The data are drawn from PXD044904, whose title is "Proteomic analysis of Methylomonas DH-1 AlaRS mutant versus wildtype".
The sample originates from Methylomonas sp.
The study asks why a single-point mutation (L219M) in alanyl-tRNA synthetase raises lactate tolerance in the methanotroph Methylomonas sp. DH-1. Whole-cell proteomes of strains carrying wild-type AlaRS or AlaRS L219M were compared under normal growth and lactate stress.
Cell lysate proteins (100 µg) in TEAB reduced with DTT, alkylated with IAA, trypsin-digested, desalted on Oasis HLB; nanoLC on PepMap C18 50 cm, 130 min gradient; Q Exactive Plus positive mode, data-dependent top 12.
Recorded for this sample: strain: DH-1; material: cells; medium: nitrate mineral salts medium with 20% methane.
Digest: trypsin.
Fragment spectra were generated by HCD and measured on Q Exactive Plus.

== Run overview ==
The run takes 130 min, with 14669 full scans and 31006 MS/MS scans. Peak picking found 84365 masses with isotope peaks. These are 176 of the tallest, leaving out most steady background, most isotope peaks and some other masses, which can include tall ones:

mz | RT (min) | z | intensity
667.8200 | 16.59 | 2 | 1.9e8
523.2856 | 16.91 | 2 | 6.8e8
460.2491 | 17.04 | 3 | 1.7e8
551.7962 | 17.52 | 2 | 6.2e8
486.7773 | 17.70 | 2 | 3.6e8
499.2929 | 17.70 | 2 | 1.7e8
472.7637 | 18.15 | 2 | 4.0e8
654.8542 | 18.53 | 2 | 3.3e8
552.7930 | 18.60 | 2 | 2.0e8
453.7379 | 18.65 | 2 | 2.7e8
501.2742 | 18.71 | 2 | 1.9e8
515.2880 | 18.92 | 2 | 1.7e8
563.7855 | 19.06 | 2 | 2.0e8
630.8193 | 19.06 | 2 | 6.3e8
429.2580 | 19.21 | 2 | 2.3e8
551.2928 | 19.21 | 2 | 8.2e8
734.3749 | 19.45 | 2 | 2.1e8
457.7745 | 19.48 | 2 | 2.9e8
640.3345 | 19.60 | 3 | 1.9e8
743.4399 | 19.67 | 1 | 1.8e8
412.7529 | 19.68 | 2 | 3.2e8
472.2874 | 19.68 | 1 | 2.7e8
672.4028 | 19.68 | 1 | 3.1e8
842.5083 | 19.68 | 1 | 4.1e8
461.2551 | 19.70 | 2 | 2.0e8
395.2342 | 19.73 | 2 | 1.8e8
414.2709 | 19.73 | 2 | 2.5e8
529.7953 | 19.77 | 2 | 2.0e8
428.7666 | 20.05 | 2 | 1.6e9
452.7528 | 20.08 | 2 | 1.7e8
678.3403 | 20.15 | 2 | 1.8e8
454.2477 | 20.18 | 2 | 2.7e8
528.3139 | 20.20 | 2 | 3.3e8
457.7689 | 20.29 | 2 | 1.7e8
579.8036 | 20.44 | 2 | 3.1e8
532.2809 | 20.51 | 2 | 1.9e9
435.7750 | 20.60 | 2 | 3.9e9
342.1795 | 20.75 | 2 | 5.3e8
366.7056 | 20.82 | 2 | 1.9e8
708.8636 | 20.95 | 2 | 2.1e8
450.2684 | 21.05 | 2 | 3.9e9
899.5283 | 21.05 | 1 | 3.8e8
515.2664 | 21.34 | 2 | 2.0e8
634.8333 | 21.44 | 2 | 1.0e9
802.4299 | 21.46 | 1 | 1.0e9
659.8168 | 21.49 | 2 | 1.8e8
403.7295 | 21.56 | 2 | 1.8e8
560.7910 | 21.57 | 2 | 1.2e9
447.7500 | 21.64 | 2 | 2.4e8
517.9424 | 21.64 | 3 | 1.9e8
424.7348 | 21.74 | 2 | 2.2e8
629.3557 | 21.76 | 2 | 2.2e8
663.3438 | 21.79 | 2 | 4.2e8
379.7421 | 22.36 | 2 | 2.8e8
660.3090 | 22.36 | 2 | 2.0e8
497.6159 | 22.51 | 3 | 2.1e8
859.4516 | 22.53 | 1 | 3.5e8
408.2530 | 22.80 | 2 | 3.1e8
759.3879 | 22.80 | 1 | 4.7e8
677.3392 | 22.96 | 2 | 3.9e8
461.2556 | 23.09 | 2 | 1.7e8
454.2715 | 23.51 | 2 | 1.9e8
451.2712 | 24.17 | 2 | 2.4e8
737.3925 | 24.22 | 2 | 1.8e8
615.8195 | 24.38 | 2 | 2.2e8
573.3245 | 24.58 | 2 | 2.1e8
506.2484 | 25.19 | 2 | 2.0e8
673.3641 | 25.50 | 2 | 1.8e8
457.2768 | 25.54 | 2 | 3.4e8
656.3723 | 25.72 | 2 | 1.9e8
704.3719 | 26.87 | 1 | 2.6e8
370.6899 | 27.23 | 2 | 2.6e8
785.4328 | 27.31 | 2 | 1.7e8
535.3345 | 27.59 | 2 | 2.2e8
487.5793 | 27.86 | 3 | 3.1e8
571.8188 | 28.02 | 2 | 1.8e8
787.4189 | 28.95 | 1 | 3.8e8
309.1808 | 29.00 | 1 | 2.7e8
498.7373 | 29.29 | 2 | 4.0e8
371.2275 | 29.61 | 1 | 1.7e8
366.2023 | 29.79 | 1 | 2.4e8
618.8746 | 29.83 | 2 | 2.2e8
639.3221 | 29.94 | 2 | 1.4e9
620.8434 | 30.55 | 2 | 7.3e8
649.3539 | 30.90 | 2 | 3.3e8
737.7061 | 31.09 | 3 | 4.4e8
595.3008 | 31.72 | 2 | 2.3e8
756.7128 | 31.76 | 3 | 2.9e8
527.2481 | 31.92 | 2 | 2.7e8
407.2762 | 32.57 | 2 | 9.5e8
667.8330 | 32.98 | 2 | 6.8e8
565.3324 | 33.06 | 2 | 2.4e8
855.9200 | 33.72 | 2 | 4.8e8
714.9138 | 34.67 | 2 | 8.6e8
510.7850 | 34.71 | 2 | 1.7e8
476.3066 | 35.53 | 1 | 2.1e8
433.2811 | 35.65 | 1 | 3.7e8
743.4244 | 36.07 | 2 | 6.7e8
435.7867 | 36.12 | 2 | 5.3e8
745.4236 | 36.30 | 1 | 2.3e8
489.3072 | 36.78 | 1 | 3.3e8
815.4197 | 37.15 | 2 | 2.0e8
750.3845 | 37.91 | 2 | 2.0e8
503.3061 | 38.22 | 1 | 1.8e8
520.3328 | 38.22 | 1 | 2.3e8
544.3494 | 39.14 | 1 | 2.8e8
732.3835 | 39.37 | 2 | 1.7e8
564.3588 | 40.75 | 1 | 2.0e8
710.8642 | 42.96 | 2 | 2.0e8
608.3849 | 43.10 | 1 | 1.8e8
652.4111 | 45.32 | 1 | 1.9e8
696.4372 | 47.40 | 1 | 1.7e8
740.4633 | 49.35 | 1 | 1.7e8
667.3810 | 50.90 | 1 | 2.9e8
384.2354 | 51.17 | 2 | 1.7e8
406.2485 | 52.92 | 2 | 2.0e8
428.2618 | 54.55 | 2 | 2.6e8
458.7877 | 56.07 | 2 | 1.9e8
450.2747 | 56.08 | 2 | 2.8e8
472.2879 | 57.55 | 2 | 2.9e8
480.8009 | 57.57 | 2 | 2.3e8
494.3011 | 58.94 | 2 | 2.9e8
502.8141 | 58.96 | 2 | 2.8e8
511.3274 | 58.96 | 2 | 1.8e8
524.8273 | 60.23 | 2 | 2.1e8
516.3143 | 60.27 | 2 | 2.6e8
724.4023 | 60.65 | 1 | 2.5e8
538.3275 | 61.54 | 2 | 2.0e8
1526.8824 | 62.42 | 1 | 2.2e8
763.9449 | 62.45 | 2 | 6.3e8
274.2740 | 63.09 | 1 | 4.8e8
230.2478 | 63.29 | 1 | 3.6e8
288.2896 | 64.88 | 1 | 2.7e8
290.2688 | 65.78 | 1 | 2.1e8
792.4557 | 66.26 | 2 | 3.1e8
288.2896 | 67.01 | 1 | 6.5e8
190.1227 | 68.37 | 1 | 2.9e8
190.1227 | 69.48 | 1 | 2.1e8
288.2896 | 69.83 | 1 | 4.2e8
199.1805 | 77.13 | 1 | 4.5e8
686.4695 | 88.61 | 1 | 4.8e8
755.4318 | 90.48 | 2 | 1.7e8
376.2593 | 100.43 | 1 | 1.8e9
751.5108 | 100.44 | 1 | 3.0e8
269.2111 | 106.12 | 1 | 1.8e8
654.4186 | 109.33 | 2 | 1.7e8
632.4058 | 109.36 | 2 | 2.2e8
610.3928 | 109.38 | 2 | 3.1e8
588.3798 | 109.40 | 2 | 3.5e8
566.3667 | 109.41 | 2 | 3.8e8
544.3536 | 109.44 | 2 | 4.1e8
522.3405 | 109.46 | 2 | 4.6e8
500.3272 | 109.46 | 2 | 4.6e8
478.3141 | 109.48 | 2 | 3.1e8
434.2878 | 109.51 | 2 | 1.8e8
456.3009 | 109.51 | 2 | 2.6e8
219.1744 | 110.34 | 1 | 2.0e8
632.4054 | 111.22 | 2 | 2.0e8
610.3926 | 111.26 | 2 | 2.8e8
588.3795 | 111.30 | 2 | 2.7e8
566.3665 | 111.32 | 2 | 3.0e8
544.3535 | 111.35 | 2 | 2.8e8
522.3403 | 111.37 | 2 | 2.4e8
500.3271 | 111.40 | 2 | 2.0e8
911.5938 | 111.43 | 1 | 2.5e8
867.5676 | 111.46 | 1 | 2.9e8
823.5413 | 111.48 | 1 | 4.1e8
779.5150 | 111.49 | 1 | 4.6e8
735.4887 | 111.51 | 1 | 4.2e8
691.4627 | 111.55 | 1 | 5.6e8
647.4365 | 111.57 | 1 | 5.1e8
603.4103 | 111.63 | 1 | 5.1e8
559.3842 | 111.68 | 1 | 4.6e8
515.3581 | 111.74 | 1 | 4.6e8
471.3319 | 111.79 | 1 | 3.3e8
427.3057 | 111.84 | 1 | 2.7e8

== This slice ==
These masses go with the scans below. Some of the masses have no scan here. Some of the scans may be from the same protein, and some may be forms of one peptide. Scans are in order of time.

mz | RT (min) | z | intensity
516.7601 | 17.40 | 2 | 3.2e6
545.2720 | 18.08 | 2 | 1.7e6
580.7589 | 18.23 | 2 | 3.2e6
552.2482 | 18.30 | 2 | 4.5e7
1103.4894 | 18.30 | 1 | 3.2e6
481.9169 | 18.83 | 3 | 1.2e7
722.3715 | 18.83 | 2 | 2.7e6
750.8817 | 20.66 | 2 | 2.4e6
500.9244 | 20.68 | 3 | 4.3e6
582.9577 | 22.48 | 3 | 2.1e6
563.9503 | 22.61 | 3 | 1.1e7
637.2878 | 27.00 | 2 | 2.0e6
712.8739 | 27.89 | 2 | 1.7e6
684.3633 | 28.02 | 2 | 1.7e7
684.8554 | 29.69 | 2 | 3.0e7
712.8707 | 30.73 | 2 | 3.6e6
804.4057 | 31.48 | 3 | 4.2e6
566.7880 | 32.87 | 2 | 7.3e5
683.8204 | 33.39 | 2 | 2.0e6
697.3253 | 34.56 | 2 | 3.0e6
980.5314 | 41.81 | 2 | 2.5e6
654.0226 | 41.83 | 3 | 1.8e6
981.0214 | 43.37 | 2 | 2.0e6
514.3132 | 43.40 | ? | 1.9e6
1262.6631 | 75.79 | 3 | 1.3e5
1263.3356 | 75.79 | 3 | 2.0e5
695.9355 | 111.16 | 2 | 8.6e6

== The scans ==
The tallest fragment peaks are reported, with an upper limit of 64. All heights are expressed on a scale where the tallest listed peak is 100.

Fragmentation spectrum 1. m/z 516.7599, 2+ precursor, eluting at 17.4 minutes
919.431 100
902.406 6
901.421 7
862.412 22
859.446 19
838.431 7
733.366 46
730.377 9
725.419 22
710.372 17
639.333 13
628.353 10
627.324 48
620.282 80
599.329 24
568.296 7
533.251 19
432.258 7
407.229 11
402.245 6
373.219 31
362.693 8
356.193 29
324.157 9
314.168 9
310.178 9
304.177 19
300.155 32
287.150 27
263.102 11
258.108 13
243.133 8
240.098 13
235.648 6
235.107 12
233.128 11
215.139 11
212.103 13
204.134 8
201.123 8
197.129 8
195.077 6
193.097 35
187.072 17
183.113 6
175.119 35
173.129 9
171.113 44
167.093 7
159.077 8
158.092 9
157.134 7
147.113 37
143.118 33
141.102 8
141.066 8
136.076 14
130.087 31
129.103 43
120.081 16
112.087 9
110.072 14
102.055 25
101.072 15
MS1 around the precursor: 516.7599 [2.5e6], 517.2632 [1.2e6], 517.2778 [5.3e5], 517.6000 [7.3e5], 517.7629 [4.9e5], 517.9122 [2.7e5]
Likeliest peptide: IGELSC(+57.02)PTR
Assignment confidence: near certain
Source protein: Glycosyl transferase family 2 (A1356_13800, A0A291IJ80, Methylomonas koyamae)
Interpreted peaks: 919.431 (y8); 620.282 (y5); 733.366 (y6); 171.113 (b2); 175.119 (y1); 143.118 (a2); 300.155 (b3); 373.219 (y3); 356.193 (y3-17); 102.055 (imm. E); 862.412 (y7); 533.251 (y4); 187.072 (int GE); 215.139 (int EL-28); 158.092 (y1-17); 173.129 (int LS-28); 112.087 (imm. R-17); 201.123 (int LS); 243.133 (int EL); 159.077 (int GE-28); 901.421 (y8-18); 183.113 (int LS-18); 902.406 (y8-17)

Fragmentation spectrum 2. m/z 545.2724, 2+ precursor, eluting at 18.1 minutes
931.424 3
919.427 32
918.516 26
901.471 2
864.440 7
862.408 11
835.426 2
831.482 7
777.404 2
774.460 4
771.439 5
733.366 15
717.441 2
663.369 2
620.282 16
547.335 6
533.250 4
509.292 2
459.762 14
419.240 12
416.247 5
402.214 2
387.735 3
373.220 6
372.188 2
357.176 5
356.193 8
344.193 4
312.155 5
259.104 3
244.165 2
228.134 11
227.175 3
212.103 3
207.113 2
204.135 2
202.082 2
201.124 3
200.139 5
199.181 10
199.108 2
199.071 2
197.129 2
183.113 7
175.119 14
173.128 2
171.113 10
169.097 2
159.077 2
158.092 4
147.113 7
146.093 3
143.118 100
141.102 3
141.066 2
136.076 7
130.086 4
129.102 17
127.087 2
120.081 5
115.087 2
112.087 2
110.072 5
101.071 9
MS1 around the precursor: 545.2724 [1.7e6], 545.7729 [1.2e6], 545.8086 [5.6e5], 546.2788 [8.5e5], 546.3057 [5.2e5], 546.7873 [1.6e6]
Against scan 1, this peptide measures about 57.02 Da heavier. Recurring here: scan 1's y1, y3, y4, y5, y6, y7 and y8. Shifted by that mass: scan 1's b2 to 228.134, b3 to 357.176.
Likeliest peptide: (+57.02)-IGELSC(+57.02)PTR
Assignment confidence: very likely
Source protein: Glycosyl transferase family 2 (A1356_13800, A0A291IJ80, Methylomonas koyamae)
Interpreted peaks: 143.118 (a1); 919.427 (y8); 620.282 (y5); 733.366 (y6); 175.119 (y1); 228.134 (b2); 862.408 (y7); 171.113 (b1); 356.193 (y3-17); 183.113 (int LS-18); 373.220 (y3); 357.176 (b3); 200.139 (a2); 533.250 (y4); 158.092 (y1-17); 201.124 (int LS); 199.108 (int PT); 112.087 (imm. R-17); 173.128 (int LS-28)

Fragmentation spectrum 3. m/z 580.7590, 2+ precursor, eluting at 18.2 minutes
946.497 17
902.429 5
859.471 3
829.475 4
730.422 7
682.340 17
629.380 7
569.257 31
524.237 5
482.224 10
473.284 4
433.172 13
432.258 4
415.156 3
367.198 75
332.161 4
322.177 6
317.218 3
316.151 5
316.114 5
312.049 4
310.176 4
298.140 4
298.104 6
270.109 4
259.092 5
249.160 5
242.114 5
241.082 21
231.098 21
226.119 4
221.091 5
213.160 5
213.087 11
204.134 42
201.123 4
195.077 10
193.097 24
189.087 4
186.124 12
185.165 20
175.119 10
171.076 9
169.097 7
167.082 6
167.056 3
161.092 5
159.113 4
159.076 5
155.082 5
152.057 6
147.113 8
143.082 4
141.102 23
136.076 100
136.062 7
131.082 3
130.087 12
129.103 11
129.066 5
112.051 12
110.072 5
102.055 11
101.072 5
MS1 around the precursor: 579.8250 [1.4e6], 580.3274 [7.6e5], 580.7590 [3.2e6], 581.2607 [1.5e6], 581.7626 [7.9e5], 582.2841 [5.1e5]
Likeliest peptide: EEGYISD(+57.02)YK
Assignment confidence: toss-up
Not ruled out: EEGYISDYK(+57.02) - long shot
Source protein: Small ribosomal subunit protein uS8 (rpsH, A0A291INL2, Methylomonas koyamae), if the peptide is right
Interpreted peaks, taking the likeliest candidate: 136.076 (imm. Y); 569.257 (y4); 241.082 (b2-18); 231.098 (a2); 682.340 (y5); 130.087 (y1-17); 102.055 (a1); 129.103 (y1-18); 482.224 (y3); 147.113 (y1); 298.104 (b3-18); 259.092 (b2); 902.429 (y7); 316.114 (b3); 310.176 (y2)

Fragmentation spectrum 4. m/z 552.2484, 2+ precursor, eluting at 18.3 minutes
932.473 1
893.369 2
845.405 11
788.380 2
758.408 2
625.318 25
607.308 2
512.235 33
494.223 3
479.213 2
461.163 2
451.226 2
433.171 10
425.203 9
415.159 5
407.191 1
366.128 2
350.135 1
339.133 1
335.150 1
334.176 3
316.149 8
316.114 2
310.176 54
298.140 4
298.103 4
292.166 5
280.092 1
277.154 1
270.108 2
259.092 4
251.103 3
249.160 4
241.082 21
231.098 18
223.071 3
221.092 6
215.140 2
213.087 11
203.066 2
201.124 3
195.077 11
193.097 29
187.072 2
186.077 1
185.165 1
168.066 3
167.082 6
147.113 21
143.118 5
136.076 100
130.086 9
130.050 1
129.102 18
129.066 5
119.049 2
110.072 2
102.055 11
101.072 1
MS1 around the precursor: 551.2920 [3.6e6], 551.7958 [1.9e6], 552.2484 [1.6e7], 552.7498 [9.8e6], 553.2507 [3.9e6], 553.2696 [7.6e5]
Likeliest peptide: EEGYISDYK
Assignment confidence: near certain
Source protein: Small ribosomal subunit protein uS8 (rpsH, A0A291INL2, Methylomonas koyamae)
Interpreted peaks: 136.076 (imm. Y); 310.176 (y2); 512.235 (y4); 193.097 (int GY-28); 625.318 (y5); 147.113 (y1); 241.082 (b2-18); 231.098 (a2); 129.102 (y1-18); 845.405 (y7); 102.055 (a1); 425.203 (y3); 130.086 (y1-17); 316.149 (int ISD); 221.092 (int GY); 292.166 (y2-18); 249.160 (int YI-28); 298.103 (b3-18); 259.092 (b2); 298.140 (int ISD-18); 494.223 (y4-18); 334.176 (int GYI); 201.124 (int IS); 788.380 (y6); 607.308 (y5-18); 461.163 (b4-18); 366.128 (int SDY); 187.072 (int EG); 479.213 (y8-17^2); 316.114 (b3); 203.066 (int SD); 350.135 (int EGY); 407.191 (y3-18); 277.154 (int YI)

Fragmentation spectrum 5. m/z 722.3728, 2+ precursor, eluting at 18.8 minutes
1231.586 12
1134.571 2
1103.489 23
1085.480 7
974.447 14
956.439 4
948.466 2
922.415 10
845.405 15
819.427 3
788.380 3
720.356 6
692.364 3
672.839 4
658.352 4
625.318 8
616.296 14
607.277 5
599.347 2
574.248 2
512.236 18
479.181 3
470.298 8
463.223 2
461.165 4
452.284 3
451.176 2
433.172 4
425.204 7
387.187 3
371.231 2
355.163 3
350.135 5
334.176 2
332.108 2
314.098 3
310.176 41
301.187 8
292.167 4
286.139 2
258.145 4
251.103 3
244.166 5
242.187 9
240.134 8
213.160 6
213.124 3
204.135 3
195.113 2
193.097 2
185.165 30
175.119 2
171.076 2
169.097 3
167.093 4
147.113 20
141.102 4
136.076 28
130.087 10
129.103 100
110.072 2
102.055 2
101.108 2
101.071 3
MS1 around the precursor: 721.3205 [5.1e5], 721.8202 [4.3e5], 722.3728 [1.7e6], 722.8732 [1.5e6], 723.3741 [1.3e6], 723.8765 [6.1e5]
Compared with scan 4, the neutral mass is about 340.25 Da heavier. The peaks in common include that scan's y1, y2, y3, y4, y5, y6 and y7. Moved by the same mass: that scan's b2 to 599.347 (b5 here).
Likeliest peptide: VLKEEGYISDYK
Assignment confidence: near certain
Source protein: Small ribosomal subunit protein uS8 (rpsH, A0A291INL2, Methylomonas koyamae)
Interpreted peaks: 129.103 (y1-18); 310.176 (y2); 185.165 (a2); 136.076 (imm. Y); 1103.489 (y9); 147.113 (y1); 512.236 (y4); 845.405 (y7); 974.447 (y8); 616.296 (y10^2); 1231.586 (y10); 130.087 (y1-17); 242.187 (int LK); 470.298 (b4); 625.318 (y5); 240.134 (int KE-18); 425.204 (y3); 1085.480 (y9-18); 213.160 (b2); 350.135 (int EGY); 258.145 (int KE); 672.839 (y11^2); 956.439 (y8-18); 292.167 (y2-18); 788.380 (y6); 479.181 (int EEGY); 387.187 (int KEE); 819.427 (b7); 452.284 (b4-18); 371.231 (int LKE); 101.108 (imm. K); 1134.571 (b10); 599.347 (b5); 102.055 (imm. E); 334.176 (int GYI)

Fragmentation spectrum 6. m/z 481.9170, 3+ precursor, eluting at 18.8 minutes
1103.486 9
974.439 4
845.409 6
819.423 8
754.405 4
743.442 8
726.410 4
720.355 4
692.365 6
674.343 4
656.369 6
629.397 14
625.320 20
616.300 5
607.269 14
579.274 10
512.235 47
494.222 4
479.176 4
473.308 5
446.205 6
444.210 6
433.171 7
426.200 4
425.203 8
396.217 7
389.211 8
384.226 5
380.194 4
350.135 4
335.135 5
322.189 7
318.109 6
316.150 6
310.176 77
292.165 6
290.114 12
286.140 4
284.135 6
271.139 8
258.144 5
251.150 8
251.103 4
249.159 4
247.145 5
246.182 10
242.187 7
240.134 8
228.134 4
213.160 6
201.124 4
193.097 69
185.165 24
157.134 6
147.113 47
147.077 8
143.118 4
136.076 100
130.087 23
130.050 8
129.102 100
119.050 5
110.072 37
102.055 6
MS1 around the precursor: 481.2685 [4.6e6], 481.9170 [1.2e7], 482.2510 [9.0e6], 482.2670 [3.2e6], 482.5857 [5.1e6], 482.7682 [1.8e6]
The same neutral mass as scan 5, at another charge and at about the same time. Recurring here: that scan's y2, y3, y4, y5, y7, y8, y9 and y10^2.
Likeliest peptide: VLKEEGYISDYK
Assignment confidence: near certain
Source protein: Small ribosomal subunit protein uS8 (rpsH, A0A291INL2, Methylomonas koyamae)
Interpreted peaks: 129.102 (y1-18); 136.076 (imm. Y); 310.176 (y2); 512.235 (y4); 147.113 (y1); 185.165 (a2); 130.087 (y1-17); 625.320 (y5); 1103.486 (y9); 425.203 (y3); 147.077 (y2-17^2); 819.423 (b7); 240.134 (int KE-18); 242.187 (int LK); 292.165 (y2-18); 213.160 (b2); 316.150 (int ISD); 845.409 (y7); 102.055 (imm. E); 444.210 (int KEEG); 616.300 (y10^2); 258.144 (int KE); 350.135 (int EGY); 479.176 (int EEGY); 974.439 (y8); 494.222 (y4-18); 201.124 (int IS)

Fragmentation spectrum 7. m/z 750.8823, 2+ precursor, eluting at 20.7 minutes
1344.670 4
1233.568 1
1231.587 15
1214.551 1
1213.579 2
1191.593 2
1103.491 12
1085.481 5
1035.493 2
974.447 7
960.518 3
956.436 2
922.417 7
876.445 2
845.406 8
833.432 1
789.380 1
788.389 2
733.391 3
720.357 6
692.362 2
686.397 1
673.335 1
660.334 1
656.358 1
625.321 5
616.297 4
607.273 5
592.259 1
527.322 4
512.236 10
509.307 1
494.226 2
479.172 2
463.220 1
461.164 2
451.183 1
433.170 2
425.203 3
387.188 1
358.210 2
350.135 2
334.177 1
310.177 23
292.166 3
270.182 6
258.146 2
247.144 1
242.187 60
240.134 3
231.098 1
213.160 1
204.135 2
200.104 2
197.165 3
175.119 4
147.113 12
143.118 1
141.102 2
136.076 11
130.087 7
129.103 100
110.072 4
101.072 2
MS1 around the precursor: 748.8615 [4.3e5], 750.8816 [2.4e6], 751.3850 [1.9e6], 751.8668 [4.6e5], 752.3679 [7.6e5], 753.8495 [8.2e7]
Against scan 5, this peptide measures about 57.02 Da heavier. Shared peaks include that scan's y4, y5, y6, y7, y8, y9, y10 and y10^2. Moved by the same mass: that scan's b2 to 270.182, b4 to 527.322, b5 to 656.358, b7 to 876.445, b10 to 1191.593.
Likeliest peptide: (+57.02)-VLKEEGYISDYK
Assignment confidence: very likely
Source protein: Small ribosomal subunit protein uS8 (rpsH, A0A291INL2, Methylomonas koyamae)
Interpreted peaks: 129.103 (a1); 242.187 (a2); 310.177 (y2); 1231.587 (y10); 1103.491 (y9); 147.113 (y1); 136.076 (imm. Y); 512.236 (y4); 845.406 (y7); 130.087 (y1-17); 974.447 (y8); 270.182 (b2); 1085.481 (y9-18); 625.321 (y5); 616.297 (y10^2); 1344.670 (y11); 527.322 (b4); 425.203 (y3); 292.166 (y2-18); 240.134 (int KE-18); 876.445 (b7); 956.436 (y8-18); 1213.579 (y10-18); 258.146 (int KE); 494.226 (y4-18); 1191.593 (b10); 788.389 (y6); 350.135 (int EGY); 656.358 (b5); 387.188 (int KEE); 509.307 (b4-18); 463.220 (int EGYI); 1214.551 (y10-17); 334.177 (int GYI)

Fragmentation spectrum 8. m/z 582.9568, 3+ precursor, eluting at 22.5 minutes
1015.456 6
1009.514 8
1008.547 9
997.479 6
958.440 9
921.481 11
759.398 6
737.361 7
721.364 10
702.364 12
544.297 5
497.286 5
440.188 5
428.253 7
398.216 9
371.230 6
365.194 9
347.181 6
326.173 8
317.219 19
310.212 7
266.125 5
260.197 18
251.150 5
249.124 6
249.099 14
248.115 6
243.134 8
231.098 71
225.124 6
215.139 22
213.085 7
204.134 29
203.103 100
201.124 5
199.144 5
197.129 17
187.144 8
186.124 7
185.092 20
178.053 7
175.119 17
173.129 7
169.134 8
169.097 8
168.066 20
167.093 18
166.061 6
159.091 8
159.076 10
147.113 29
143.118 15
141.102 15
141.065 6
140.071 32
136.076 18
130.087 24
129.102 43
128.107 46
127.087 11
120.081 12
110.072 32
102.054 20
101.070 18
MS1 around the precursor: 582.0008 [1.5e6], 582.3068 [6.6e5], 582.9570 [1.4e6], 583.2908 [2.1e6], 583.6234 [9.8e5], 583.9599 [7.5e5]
Likeliest peptide: TEITGSH(+57.02)TEMTIELK
Assignment confidence: long shot
Not ruled out: TEITGSHTEM(+57.02)TIELK - long shot; TEITGSHTE(+57.02)MTIELK - long shot
Source protein: Small ribosomal subunit protein uS8 (rpsH, A0A291INL2, Methylomonas koyamae), if the peptide is right
Interpreted peaks, taking the likeliest candidate: 203.103 (a2); 231.098 (b2); 129.102 (y1-18); 110.072 (imm. H); 147.113 (y1); 130.087 (y1-17); 102.054 (imm. E); 260.197 (y2); 326.173 (b3-18); 213.085 (b2-18); 371.230 (y3-18); 440.188 (int TGSH(+57.02))

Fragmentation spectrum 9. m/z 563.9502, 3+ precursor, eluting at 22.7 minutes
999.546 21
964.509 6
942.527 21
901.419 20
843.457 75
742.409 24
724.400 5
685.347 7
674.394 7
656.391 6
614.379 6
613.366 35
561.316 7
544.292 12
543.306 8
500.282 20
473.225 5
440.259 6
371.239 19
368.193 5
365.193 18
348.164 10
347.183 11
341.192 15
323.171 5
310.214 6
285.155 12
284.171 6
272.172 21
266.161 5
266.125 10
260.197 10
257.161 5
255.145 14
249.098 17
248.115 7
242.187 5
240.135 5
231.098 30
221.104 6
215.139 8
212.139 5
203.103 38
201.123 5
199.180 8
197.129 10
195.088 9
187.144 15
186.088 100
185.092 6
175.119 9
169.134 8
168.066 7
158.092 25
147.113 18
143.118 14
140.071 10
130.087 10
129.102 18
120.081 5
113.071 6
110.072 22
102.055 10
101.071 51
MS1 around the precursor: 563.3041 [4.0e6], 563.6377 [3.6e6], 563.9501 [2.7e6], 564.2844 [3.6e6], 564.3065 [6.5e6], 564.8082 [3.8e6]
Likeliest peptide: TEITGSHTEMTIELK
Assignment confidence: very likely
Source protein: Small ribosomal subunit protein uS8 (rpsH, A0A291INL2, Methylomonas koyamae)
Interpreted peaks: 203.103 (a2); 231.098 (b2); 110.072 (imm. H); 147.113 (y1); 129.102 (y1-18); 260.197 (y2); 102.055 (imm. E); 130.087 (y1-17); 964.509 (y8); 242.187 (y2-18)
Likely also present: QHVPVLISENMVGHK (3+), giving 266.125 (b2); 284.171 (y2); 341.192 (y3); 365.193 (b3); 440.259 (y4); 561.316 (b5); 674.394 (b6); 685.347 (y6); 901.419 (y8)

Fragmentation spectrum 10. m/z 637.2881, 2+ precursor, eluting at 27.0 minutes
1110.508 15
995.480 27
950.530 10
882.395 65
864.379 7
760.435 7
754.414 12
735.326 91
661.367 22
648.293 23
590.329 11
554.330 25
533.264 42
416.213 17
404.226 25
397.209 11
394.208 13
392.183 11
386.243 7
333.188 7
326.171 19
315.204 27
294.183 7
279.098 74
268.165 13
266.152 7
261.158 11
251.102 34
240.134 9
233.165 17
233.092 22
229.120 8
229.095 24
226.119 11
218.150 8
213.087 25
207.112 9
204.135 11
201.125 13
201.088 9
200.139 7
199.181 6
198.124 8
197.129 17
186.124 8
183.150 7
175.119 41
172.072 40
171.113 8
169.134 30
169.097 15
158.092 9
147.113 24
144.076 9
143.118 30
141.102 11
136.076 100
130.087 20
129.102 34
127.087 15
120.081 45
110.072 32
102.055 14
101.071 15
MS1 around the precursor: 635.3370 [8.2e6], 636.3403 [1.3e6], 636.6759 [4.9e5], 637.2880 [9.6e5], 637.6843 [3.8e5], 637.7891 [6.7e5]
Likeliest peptide: YDLFSDEASAR
Assignment confidence: near certain
Source protein: Glycosyl transferase family 2 (A1356_13800, A0A291IJ80, Methylomonas koyamae)
Interpreted peaks: 136.076 (imm. Y); 735.326 (y7); 279.098 (b2); 882.395 (y8); 120.081 (imm. F); 533.264 (y5); 175.119 (y1); 251.102 (a2); 995.480 (y9); 404.226 (y4); 648.293 (y6); 233.165 (int LF-28); 1110.508 (y10); 102.055 (imm. E); 201.125 (int DL-28); 392.183 (b3); 261.158 (int LF); 158.092 (y1-17); 201.088 (int EA); 229.120 (int DL); 864.379 (y8-18); 333.188 (y3)

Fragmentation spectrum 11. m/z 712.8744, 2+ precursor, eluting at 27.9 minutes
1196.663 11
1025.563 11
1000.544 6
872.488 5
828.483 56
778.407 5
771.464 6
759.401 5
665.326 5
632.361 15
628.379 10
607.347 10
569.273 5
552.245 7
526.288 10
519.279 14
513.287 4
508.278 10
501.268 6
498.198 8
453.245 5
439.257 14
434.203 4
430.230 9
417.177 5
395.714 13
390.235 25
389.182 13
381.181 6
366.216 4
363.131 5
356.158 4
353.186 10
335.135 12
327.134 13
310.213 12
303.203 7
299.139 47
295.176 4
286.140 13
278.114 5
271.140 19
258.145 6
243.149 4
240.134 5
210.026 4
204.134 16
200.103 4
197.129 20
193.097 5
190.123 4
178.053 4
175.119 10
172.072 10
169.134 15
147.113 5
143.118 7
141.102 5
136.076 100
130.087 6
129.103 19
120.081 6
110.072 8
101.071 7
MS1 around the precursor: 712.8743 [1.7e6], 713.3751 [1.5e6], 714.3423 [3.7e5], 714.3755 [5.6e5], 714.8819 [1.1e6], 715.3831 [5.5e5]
Likeliest peptide: none found

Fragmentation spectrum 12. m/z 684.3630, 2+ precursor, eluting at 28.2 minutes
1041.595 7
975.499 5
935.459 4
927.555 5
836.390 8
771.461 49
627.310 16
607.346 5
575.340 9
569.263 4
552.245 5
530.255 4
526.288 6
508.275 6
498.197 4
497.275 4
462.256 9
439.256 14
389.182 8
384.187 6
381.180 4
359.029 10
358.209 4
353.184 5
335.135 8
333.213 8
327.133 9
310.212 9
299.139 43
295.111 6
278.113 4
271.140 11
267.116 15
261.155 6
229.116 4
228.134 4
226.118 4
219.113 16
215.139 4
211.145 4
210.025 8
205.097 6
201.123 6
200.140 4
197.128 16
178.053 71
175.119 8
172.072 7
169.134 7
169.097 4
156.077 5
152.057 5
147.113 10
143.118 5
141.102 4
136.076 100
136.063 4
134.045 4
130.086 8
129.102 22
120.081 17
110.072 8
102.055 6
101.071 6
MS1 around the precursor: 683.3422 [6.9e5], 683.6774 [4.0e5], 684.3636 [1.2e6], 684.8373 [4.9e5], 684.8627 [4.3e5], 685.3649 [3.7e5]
Likeliest peptide: YYNGVPVIESVK
Assignment confidence: near certain
Source protein: Small ribosomal subunit protein uS8 (rpsH, A0A291INL2, Methylomonas koyamae)
Interpreted peaks: 136.076 (imm. Y); 771.461 (y7); 299.139 (a2); 129.102 (y1-18); 439.256 (int PVIE); 271.140 (int NGV); 147.113 (y1); 310.212 (int PVI); 575.340 (y5); 462.256 (y4); 327.133 (b2); 335.135 (int YNG); 333.213 (y3); 130.086 (y1-17); 1041.595 (y10); 526.288 (int PVIES); 102.055 (imm. E); 927.555 (y9); 498.197 (b4)

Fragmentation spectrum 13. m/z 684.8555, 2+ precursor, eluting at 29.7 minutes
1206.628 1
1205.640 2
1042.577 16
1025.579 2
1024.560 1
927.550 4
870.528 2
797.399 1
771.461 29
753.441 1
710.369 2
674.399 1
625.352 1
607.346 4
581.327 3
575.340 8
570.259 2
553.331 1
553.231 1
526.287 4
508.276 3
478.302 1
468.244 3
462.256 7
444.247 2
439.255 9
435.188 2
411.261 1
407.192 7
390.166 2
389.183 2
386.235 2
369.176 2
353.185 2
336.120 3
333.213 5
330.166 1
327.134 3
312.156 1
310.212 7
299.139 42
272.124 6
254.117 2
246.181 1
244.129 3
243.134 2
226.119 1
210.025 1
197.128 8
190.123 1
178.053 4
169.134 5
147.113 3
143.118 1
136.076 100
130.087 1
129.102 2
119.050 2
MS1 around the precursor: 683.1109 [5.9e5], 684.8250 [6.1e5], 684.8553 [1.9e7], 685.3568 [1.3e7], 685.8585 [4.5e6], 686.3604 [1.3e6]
Compared with scan 12, the neutral mass is about 0.98 Da heavier. Recurring here: that scan's b2, y1, y3, y4, y5, y7 and y9. Moved by the same mass: that scan's y10 to 1042.577.
Likeliest peptide: YYN(+0.98)GVPVIESVK
Assignment confidence: near certain
Source protein: Small ribosomal subunit protein uS8 (rpsH, A0A291INL2, Methylomonas koyamae)
Interpreted peaks: 136.076 (imm. Y); 299.139 (a2); 771.461 (y7); 1042.577 (y10); 439.255 (int PVIE); 575.340 (y5); 197.128 (int VP); 462.256 (y4); 310.212 (int PVI); 272.124 (int N(+0.98)GV); 333.213 (y3); 169.134 (int VP-28); 927.550 (y9); 526.287 (int PVIES); 147.113 (y1); 327.134 (b2); 336.120 (int YN(+0.98)G); 129.102 (y1-18); 444.247 (y4-18); 435.188 (int YN(+0.98)GV); 870.528 (y8); 1205.640 (y11); 243.134 (int IE); 386.235 (y7^2); 369.176 (int N(+0.98)GVP); 312.156 (int IES-18); 130.087 (y1-17); 246.181 (y2); 1024.560 (y10-18); 625.352 (int PVIESV); 330.166 (int IES)

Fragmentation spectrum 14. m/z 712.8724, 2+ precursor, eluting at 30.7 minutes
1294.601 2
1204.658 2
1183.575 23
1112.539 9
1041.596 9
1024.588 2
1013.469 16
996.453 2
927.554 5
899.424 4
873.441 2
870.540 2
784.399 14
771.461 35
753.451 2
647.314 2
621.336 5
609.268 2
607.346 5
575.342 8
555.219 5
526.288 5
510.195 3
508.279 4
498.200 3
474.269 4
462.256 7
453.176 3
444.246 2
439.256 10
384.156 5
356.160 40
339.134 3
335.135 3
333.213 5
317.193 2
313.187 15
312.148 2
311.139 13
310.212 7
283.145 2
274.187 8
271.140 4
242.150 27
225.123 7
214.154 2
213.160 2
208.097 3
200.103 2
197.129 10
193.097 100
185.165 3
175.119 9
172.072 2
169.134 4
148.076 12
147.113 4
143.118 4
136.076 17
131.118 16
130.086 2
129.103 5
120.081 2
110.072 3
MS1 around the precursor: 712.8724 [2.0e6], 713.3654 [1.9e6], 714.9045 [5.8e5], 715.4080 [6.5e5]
Against scan 12, this peptide measures about 57.02 Da heavier. The peaks in common include that scan's y1, y3, y4, y5, y7, y9 and y10. Shifted by that mass: that scan's b2 to 384.156, b4 to 555.219.
Likeliest peptide: (+57.02)-YYNGVPVIESVK
Assignment confidence: very likely
Source protein: Small ribosomal subunit protein uS8 (rpsH, A0A291INL2, Methylomonas koyamae)
Interpreted peaks: 193.097 (a1); 356.160 (a2); 771.461 (y7); 136.076 (imm. Y); 197.129 (int VP); 439.256 (int PVIE); 1041.596 (y10); 575.342 (y5); 310.212 (int PVI); 462.256 (y4); 526.288 (int PVIES); 555.219 (b4); 927.554 (y9); 333.213 (y3); 129.103 (y1-18); 384.156 (b2); 169.134 (int VP-28); 147.113 (y1); 271.140 (int NGV); 498.200 (b3); 185.165 (int VI-28); 335.135 (int YNG); 444.246 (y4-18); 213.160 (int VI); 1204.658 (y11); 172.072 (int NG); 130.086 (y1-17); 753.451 (y7-18)

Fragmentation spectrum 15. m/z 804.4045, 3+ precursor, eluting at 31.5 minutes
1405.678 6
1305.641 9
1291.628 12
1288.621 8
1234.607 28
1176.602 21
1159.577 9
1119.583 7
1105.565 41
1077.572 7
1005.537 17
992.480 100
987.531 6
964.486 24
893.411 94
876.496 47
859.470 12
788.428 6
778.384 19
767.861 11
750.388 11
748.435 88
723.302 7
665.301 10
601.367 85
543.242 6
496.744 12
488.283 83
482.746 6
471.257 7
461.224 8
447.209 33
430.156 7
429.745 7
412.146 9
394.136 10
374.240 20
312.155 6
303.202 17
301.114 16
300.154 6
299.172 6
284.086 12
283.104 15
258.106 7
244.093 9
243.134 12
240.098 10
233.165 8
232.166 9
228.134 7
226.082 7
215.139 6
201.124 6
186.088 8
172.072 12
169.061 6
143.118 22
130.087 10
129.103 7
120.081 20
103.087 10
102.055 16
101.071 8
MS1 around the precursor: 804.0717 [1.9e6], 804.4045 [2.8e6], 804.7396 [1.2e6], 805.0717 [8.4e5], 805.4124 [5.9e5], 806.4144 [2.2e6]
Likeliest peptide: no peptide assigned

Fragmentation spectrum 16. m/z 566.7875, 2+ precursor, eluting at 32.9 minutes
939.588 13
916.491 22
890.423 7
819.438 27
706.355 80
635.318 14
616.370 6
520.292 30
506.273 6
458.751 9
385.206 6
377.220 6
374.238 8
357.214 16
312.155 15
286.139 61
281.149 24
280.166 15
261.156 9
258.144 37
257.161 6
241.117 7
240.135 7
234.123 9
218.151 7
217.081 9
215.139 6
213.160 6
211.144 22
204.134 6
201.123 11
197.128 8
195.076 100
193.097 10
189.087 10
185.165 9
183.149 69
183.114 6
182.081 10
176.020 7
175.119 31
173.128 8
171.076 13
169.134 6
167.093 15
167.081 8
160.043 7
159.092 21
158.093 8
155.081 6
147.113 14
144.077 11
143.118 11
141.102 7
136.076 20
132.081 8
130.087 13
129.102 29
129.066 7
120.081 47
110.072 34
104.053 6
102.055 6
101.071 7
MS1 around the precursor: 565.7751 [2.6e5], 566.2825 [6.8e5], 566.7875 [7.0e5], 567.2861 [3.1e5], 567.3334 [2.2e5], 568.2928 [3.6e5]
Likeliest peptide: TDPIADMLTR
Assignment confidence: near certain
Source protein: Small ribosomal subunit protein uS8 (rpsH, A0A291INL2, Methylomonas koyamae)
Interpreted peaks: 706.355 (y6); 286.139 (a3); 175.119 (y1); 520.292 (y4); 819.438 (y7); 916.491 (y8); 635.318 (y5); 189.087 (a2); 458.751 (y8^2); 217.081 (b2); 158.093 (y1-17); 104.053 (imm. M)

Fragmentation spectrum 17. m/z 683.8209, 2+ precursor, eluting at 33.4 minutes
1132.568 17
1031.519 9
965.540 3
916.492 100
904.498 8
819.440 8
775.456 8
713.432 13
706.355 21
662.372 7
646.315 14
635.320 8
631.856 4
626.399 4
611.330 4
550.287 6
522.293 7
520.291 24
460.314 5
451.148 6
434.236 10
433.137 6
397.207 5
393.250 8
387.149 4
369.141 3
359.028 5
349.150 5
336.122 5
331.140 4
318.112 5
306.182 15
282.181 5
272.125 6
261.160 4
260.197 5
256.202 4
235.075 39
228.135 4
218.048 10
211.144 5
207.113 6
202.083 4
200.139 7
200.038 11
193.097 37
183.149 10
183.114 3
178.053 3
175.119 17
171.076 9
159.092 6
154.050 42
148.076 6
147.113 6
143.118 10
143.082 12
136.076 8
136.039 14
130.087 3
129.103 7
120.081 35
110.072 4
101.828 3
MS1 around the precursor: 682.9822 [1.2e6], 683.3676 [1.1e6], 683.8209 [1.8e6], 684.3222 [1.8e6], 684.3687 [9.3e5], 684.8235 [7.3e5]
Compared with scan 16, the neutral mass is about 234.07 Da heavier. Shared peaks include that scan's y1, y4, y5, y6, y7 and y8. Moved by the same mass: that scan's b2 to 451.148 (b4 here).
Likeliest peptide: SM(+15.99)TDPIADMLTR
Assignment confidence: near certain
Source protein: Small ribosomal subunit protein uS8 (rpsH, A0A291INL2, Methylomonas koyamae)
Interpreted peaks: 916.492 (y8); 235.075 (b2); 520.291 (y4); 706.355 (y6); 175.119 (y1); 1132.568 (y10); 1031.519 (y9); 171.076 (b2-64); 819.440 (y7); 635.320 (y5); 451.148 (b4); 272.125 (b3-64); 433.137 (b4-18); 318.112 (b3-18); 336.122 (b3); 397.207 (int DPIA); 282.181 (int PIA); 387.149 (b4-64)
Likely also present: FSNLELSDSIIK (2+), giving 147.113 (y1); 260.197 (y2); 349.150 (b3); 460.314 (y4); 662.372 (y6); 775.456 (y7); 904.498 (y8)

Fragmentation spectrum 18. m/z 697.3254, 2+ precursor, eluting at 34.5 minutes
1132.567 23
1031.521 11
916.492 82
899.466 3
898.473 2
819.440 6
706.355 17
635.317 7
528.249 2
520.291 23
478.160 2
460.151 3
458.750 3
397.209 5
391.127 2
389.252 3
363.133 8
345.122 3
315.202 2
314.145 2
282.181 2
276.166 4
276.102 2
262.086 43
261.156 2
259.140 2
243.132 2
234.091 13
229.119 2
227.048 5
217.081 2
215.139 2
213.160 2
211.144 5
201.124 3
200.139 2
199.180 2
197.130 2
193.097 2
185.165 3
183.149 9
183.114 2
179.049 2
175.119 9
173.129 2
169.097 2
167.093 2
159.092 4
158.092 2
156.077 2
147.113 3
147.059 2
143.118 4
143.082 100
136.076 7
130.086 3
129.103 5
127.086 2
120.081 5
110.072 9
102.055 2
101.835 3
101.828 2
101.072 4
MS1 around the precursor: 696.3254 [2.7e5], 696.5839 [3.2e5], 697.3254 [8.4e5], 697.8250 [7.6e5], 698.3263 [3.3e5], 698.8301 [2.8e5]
Compared with scan 17, the neutral mass is about 27.01 Da heavier. Shared peaks include that scan's y1, y4, y5, y6, y7, y8, y9 and y10. Shifted by that mass: that scan's b2 to 262.086, b3 to 363.133, b4 to 478.160.
Likeliest peptide: (+43.01)-SMTDPIADMLTR
Assignment confidence: likely
Source protein: Small ribosomal subunit protein uS8 (rpsH, A0A291INL2, Methylomonas koyamae), if the peptide is right
Interpreted peaks: 916.492 (y8); 262.086 (b2); 1132.567 (y10); 520.291 (y4); 706.355 (y6); 234.091 (a2); 1031.521 (y9); 175.119 (y1); 183.149 (int PI-28); 363.133 (b3); 635.317 (y5); 819.440 (y7); 397.209 (int DPIA); 211.144 (int PI); 276.166 (y2); 458.750 (y8^2); 460.151 (b4-18); 345.122 (b3-18); 899.466 (y8-17); 389.252 (y3); 478.160 (b4); 259.140 (y2-17); 215.139 (int LT); 282.181 (int PIA); 898.473 (y8-18); 158.092 (y1-17); 528.249 (int PIADM); 197.130 (int LT-18); 217.081 (int TD)

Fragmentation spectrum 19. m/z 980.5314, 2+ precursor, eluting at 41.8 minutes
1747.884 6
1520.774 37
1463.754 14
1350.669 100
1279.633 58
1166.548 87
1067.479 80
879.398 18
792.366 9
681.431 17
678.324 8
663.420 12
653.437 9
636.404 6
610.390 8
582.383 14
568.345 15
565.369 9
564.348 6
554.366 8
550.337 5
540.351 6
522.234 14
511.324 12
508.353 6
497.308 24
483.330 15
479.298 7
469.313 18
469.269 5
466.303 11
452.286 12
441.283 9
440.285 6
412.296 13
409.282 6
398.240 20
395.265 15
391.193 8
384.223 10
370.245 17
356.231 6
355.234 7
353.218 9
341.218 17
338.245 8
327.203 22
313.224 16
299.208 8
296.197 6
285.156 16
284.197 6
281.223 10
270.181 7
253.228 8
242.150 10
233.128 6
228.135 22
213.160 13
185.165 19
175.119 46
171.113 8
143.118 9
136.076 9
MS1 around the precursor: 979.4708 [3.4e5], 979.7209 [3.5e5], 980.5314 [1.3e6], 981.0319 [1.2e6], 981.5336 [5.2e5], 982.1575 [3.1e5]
Likeliest peptide: VLGGLGIAIVSTSNGVMTDR
Assignment confidence: near certain
Source protein: Small ribosomal subunit protein uS8 (rpsH, A0A291INL2, Methylomonas koyamae)
Interpreted peaks: 1350.669 (y13); 1166.548 (y11); 1067.479 (y10); 1279.633 (y12); 175.119 (y1); 1520.774 (y15); 497.308 (b6); 228.135 (int LGG); 327.203 (b4); 185.165 (a2); 469.313 (a6); 879.398 (y8); 681.431 (b8); 341.218 (int LGGL); 285.156 (int GGLG); 1463.754 (y14); 522.234 (y4); 213.160 (b2); 663.420 (b8-18); 242.150 (int GIA); 143.118 (int LG-28); 792.366 (y7); 653.437 (a8); 391.193 (y3); 299.208 (a4); 171.113 (int LG); 678.324 (y6); 610.390 (b7); 270.181 (b3); 479.298 (b6-18); 355.234 (int LGIA); 440.285 (b5); 284.197 (int LGI)

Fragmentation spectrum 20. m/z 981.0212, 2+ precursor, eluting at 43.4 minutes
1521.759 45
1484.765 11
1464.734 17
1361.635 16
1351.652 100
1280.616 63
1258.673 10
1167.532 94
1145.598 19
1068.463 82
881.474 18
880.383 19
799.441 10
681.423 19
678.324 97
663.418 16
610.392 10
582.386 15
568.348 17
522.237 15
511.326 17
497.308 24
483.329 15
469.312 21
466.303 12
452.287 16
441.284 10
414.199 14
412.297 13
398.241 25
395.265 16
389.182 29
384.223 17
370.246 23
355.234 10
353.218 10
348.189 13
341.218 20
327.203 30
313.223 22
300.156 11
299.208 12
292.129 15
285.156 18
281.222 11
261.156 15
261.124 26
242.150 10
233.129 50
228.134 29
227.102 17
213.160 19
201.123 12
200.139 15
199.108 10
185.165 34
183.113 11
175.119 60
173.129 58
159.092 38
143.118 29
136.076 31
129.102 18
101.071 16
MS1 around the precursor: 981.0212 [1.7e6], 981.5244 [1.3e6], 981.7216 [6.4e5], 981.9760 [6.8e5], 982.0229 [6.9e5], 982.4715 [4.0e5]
Relative to scan 19, this peptide measures about 0.98 Da heavier. The peaks in common include that scan's b2, b4, b6, b7, b8, y1, y4 and y6. Shifted by that mass: that scan's y8 to 880.383, y10 to 1068.463, y11 to 1167.532, y12 to 1280.616, y13 to 1351.652.
Likeliest peptide: VLGGLGIAIVSTSN(+0.98)GVMTDR
Assignment confidence: near certain
Source protein: Small ribosomal subunit protein uS8 (rpsH, A0A291INL2, Methylomonas koyamae)
Interpreted peaks: 1351.652 (y13); 678.324 (y6); 1167.532 (y11); 1068.463 (y10); 1280.616 (y12); 175.119 (y1); 1521.759 (y15); 185.165 (a2); 327.203 (b4); 228.134 (int LGG); 389.182 (int GVMT); 497.308 (b6); 469.312 (a6); 341.218 (int LGGL); 681.423 (b8); 213.160 (b2); 880.383 (y8); 285.156 (int GGLG); 1464.734 (y14); 663.418 (b8-18); 522.237 (y4); 299.208 (a4); 610.392 (b7); 242.150 (int GIA); 355.234 (int LGIA)

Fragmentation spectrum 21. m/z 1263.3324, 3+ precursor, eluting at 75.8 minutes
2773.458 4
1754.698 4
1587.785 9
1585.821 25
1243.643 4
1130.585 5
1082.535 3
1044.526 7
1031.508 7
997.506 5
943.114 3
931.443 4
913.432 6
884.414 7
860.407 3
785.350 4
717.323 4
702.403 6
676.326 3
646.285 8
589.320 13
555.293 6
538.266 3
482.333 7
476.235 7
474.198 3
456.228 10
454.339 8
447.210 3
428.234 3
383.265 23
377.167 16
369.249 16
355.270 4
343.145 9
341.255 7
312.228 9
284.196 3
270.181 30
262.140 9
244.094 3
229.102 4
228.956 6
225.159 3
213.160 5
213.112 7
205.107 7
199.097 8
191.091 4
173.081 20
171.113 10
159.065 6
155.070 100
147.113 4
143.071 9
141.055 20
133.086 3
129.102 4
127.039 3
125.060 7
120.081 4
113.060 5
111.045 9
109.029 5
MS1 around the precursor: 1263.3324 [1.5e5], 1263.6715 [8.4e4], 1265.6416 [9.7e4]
Likeliest peptide: VAVVLPAYN(+0.98)AEATLLATFNEIPMNIVDDVILVDDK isolated at M+1
Assignment confidence: toss-up
Not ruled out: VAVVLPAYNAEATLLATFN(+0.98)EIPMNIVDDVILVDDK isolated at M+1 - toss-up; VAVVLPAYNAEATLLATFNEIPMNIVDDVILVDDK isolated at M+2 - long shot
Source protein: Glycosyl transferase family 2 (A1356_13800, A0A291IJ80, Methylomonas koyamae)
Interpreted peaks, taking the likeliest candidate: 270.181 (b3); 1585.821 (y14); 383.265 (int AVVL); 377.167 (y3); 369.249 (b4); 589.320 (y5); 171.113 (b2); 456.228 (int IPMN); 262.140 (y2); 312.228 (int VVL); 343.145 (int PMN); 454.339 (a5); 482.333 (b5); 476.235 (y4); 341.255 (a4); 702.403 (y6); 555.293 (int PMNIV); 1130.585 (y10); 147.113 (y1); 120.081 (imm. F); 129.102 (y1-18)

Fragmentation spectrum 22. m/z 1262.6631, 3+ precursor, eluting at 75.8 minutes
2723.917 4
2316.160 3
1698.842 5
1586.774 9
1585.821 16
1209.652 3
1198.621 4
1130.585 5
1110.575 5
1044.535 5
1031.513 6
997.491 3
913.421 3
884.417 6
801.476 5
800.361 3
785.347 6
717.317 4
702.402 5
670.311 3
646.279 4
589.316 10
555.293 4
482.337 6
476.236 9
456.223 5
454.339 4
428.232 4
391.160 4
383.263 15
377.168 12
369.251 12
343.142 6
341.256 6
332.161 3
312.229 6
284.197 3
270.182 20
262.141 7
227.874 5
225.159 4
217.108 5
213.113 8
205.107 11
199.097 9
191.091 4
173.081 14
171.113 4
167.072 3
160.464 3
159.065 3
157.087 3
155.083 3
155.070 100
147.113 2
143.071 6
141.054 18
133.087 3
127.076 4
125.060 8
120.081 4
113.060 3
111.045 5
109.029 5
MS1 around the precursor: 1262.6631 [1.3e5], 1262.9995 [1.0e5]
Likeliest peptide: VAVVLPAYNAEATLLATFNEIPMNIVDDVILVDDK
Assignment confidence: very likely
Source protein: Glycosyl transferase family 2 (A1356_13800, A0A291IJ80, Methylomonas koyamae)
Interpreted peaks: 270.182 (b3); 1585.821 (y14); 383.263 (int AVVL); 369.251 (b4); 377.168 (y3); 589.316 (y5); 476.236 (y4); 262.141 (y2); 341.256 (a4); 312.229 (int VVL); 343.142 (int PMN); 482.337 (b5); 702.402 (y6); 801.476 (y7); 454.339 (a5); 171.113 (b2); 391.160 (int FNE); 120.081 (imm. F); 332.161 (int PAY); 147.113 (y1)

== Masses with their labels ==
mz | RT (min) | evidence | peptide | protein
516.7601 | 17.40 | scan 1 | IGELSC(+57.02)PTR | Glycosyl transferase family 2 (A0A291IJ80)
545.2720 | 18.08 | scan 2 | (+57.02)-IGELSC(+57.02)PTR | Glycosyl transferase family 2 (A0A291IJ80)
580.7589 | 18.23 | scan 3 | EEGYISD(+57.02)YK (uncertain) | rpsH, if the peptide is right
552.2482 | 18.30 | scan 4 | EEGYISDYK | rpsH
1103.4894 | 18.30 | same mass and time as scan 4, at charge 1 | EEGYISDYK | rpsH
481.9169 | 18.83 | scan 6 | VLKEEGYISDYK | rpsH
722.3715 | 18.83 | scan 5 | VLKEEGYISDYK | rpsH
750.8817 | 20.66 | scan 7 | (+57.02)-VLKEEGYISDYK | rpsH
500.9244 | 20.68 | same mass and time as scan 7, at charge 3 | (+57.02)-VLKEEGYISDYK | rpsH
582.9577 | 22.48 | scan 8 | TEITGSH(+57.02)TEMTIELK (only a guess) | rpsH, if the peptide is right
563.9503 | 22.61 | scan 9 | TEITGSHTEMTIELK | rpsH
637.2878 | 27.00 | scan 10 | YDLFSDEASAR | Glycosyl transferase family 2 (A0A291IJ80)
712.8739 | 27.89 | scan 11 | unknown | -
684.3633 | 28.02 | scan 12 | YYNGVPVIESVK | rpsH
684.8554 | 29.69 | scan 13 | YYN(+0.98)GVPVIESVK | rpsH
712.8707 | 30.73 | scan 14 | (+57.02)-YYNGVPVIESVK | rpsH
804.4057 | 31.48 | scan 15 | unknown | -
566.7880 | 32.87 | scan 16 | TDPIADMLTR | rpsH
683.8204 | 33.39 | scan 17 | SM(+15.99)TDPIADMLTR | rpsH
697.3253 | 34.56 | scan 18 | (+43.01)-SMTDPIADMLTR (uncertain) | rpsH, if the peptide is right
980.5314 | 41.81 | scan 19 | VLGGLGIAIVSTSNGVMTDR | rpsH
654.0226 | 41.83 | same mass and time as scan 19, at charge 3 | VLGGLGIAIVSTSNGVMTDR | rpsH
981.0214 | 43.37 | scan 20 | VLGGLGIAIVSTSN(+0.98)GVMTDR | rpsH
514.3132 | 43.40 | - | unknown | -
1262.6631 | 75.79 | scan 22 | VAVVLPAYNAEATLLATFNEIPMNIVDDVILVDDK | Glycosyl transferase family 2 (A0A291IJ80)
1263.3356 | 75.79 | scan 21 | VAVVLPAYN(+0.98)AEATLLATFNEIPMNIVDDVILVDDK isolated at M+1 (uncertain) | Glycosyl transferase family 2 (A0A291IJ80)
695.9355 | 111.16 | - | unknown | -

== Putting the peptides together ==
- Scans 1, 2, 10, 21 and 22: 3 peptides of Glycosyl transferase family 2 (A1356_13800, A0A291IJ80, Methylomonas koyamae). These scans cover residues 7-41, 196-204 and 241-251 of its 258 residues.
- Scans 4, 5, 6, 7, 9, 12, 13, 14, 16, 17, 19 and 20: 7 peptides of Small ribosomal subunit protein uS8 (rpsH, A0A291INL2, Methylomonas koyamae). These scans cover residues 2-13, 39-77 and 96-115 of its 131 residues. Scans 3, 8 and 18 may belong here too.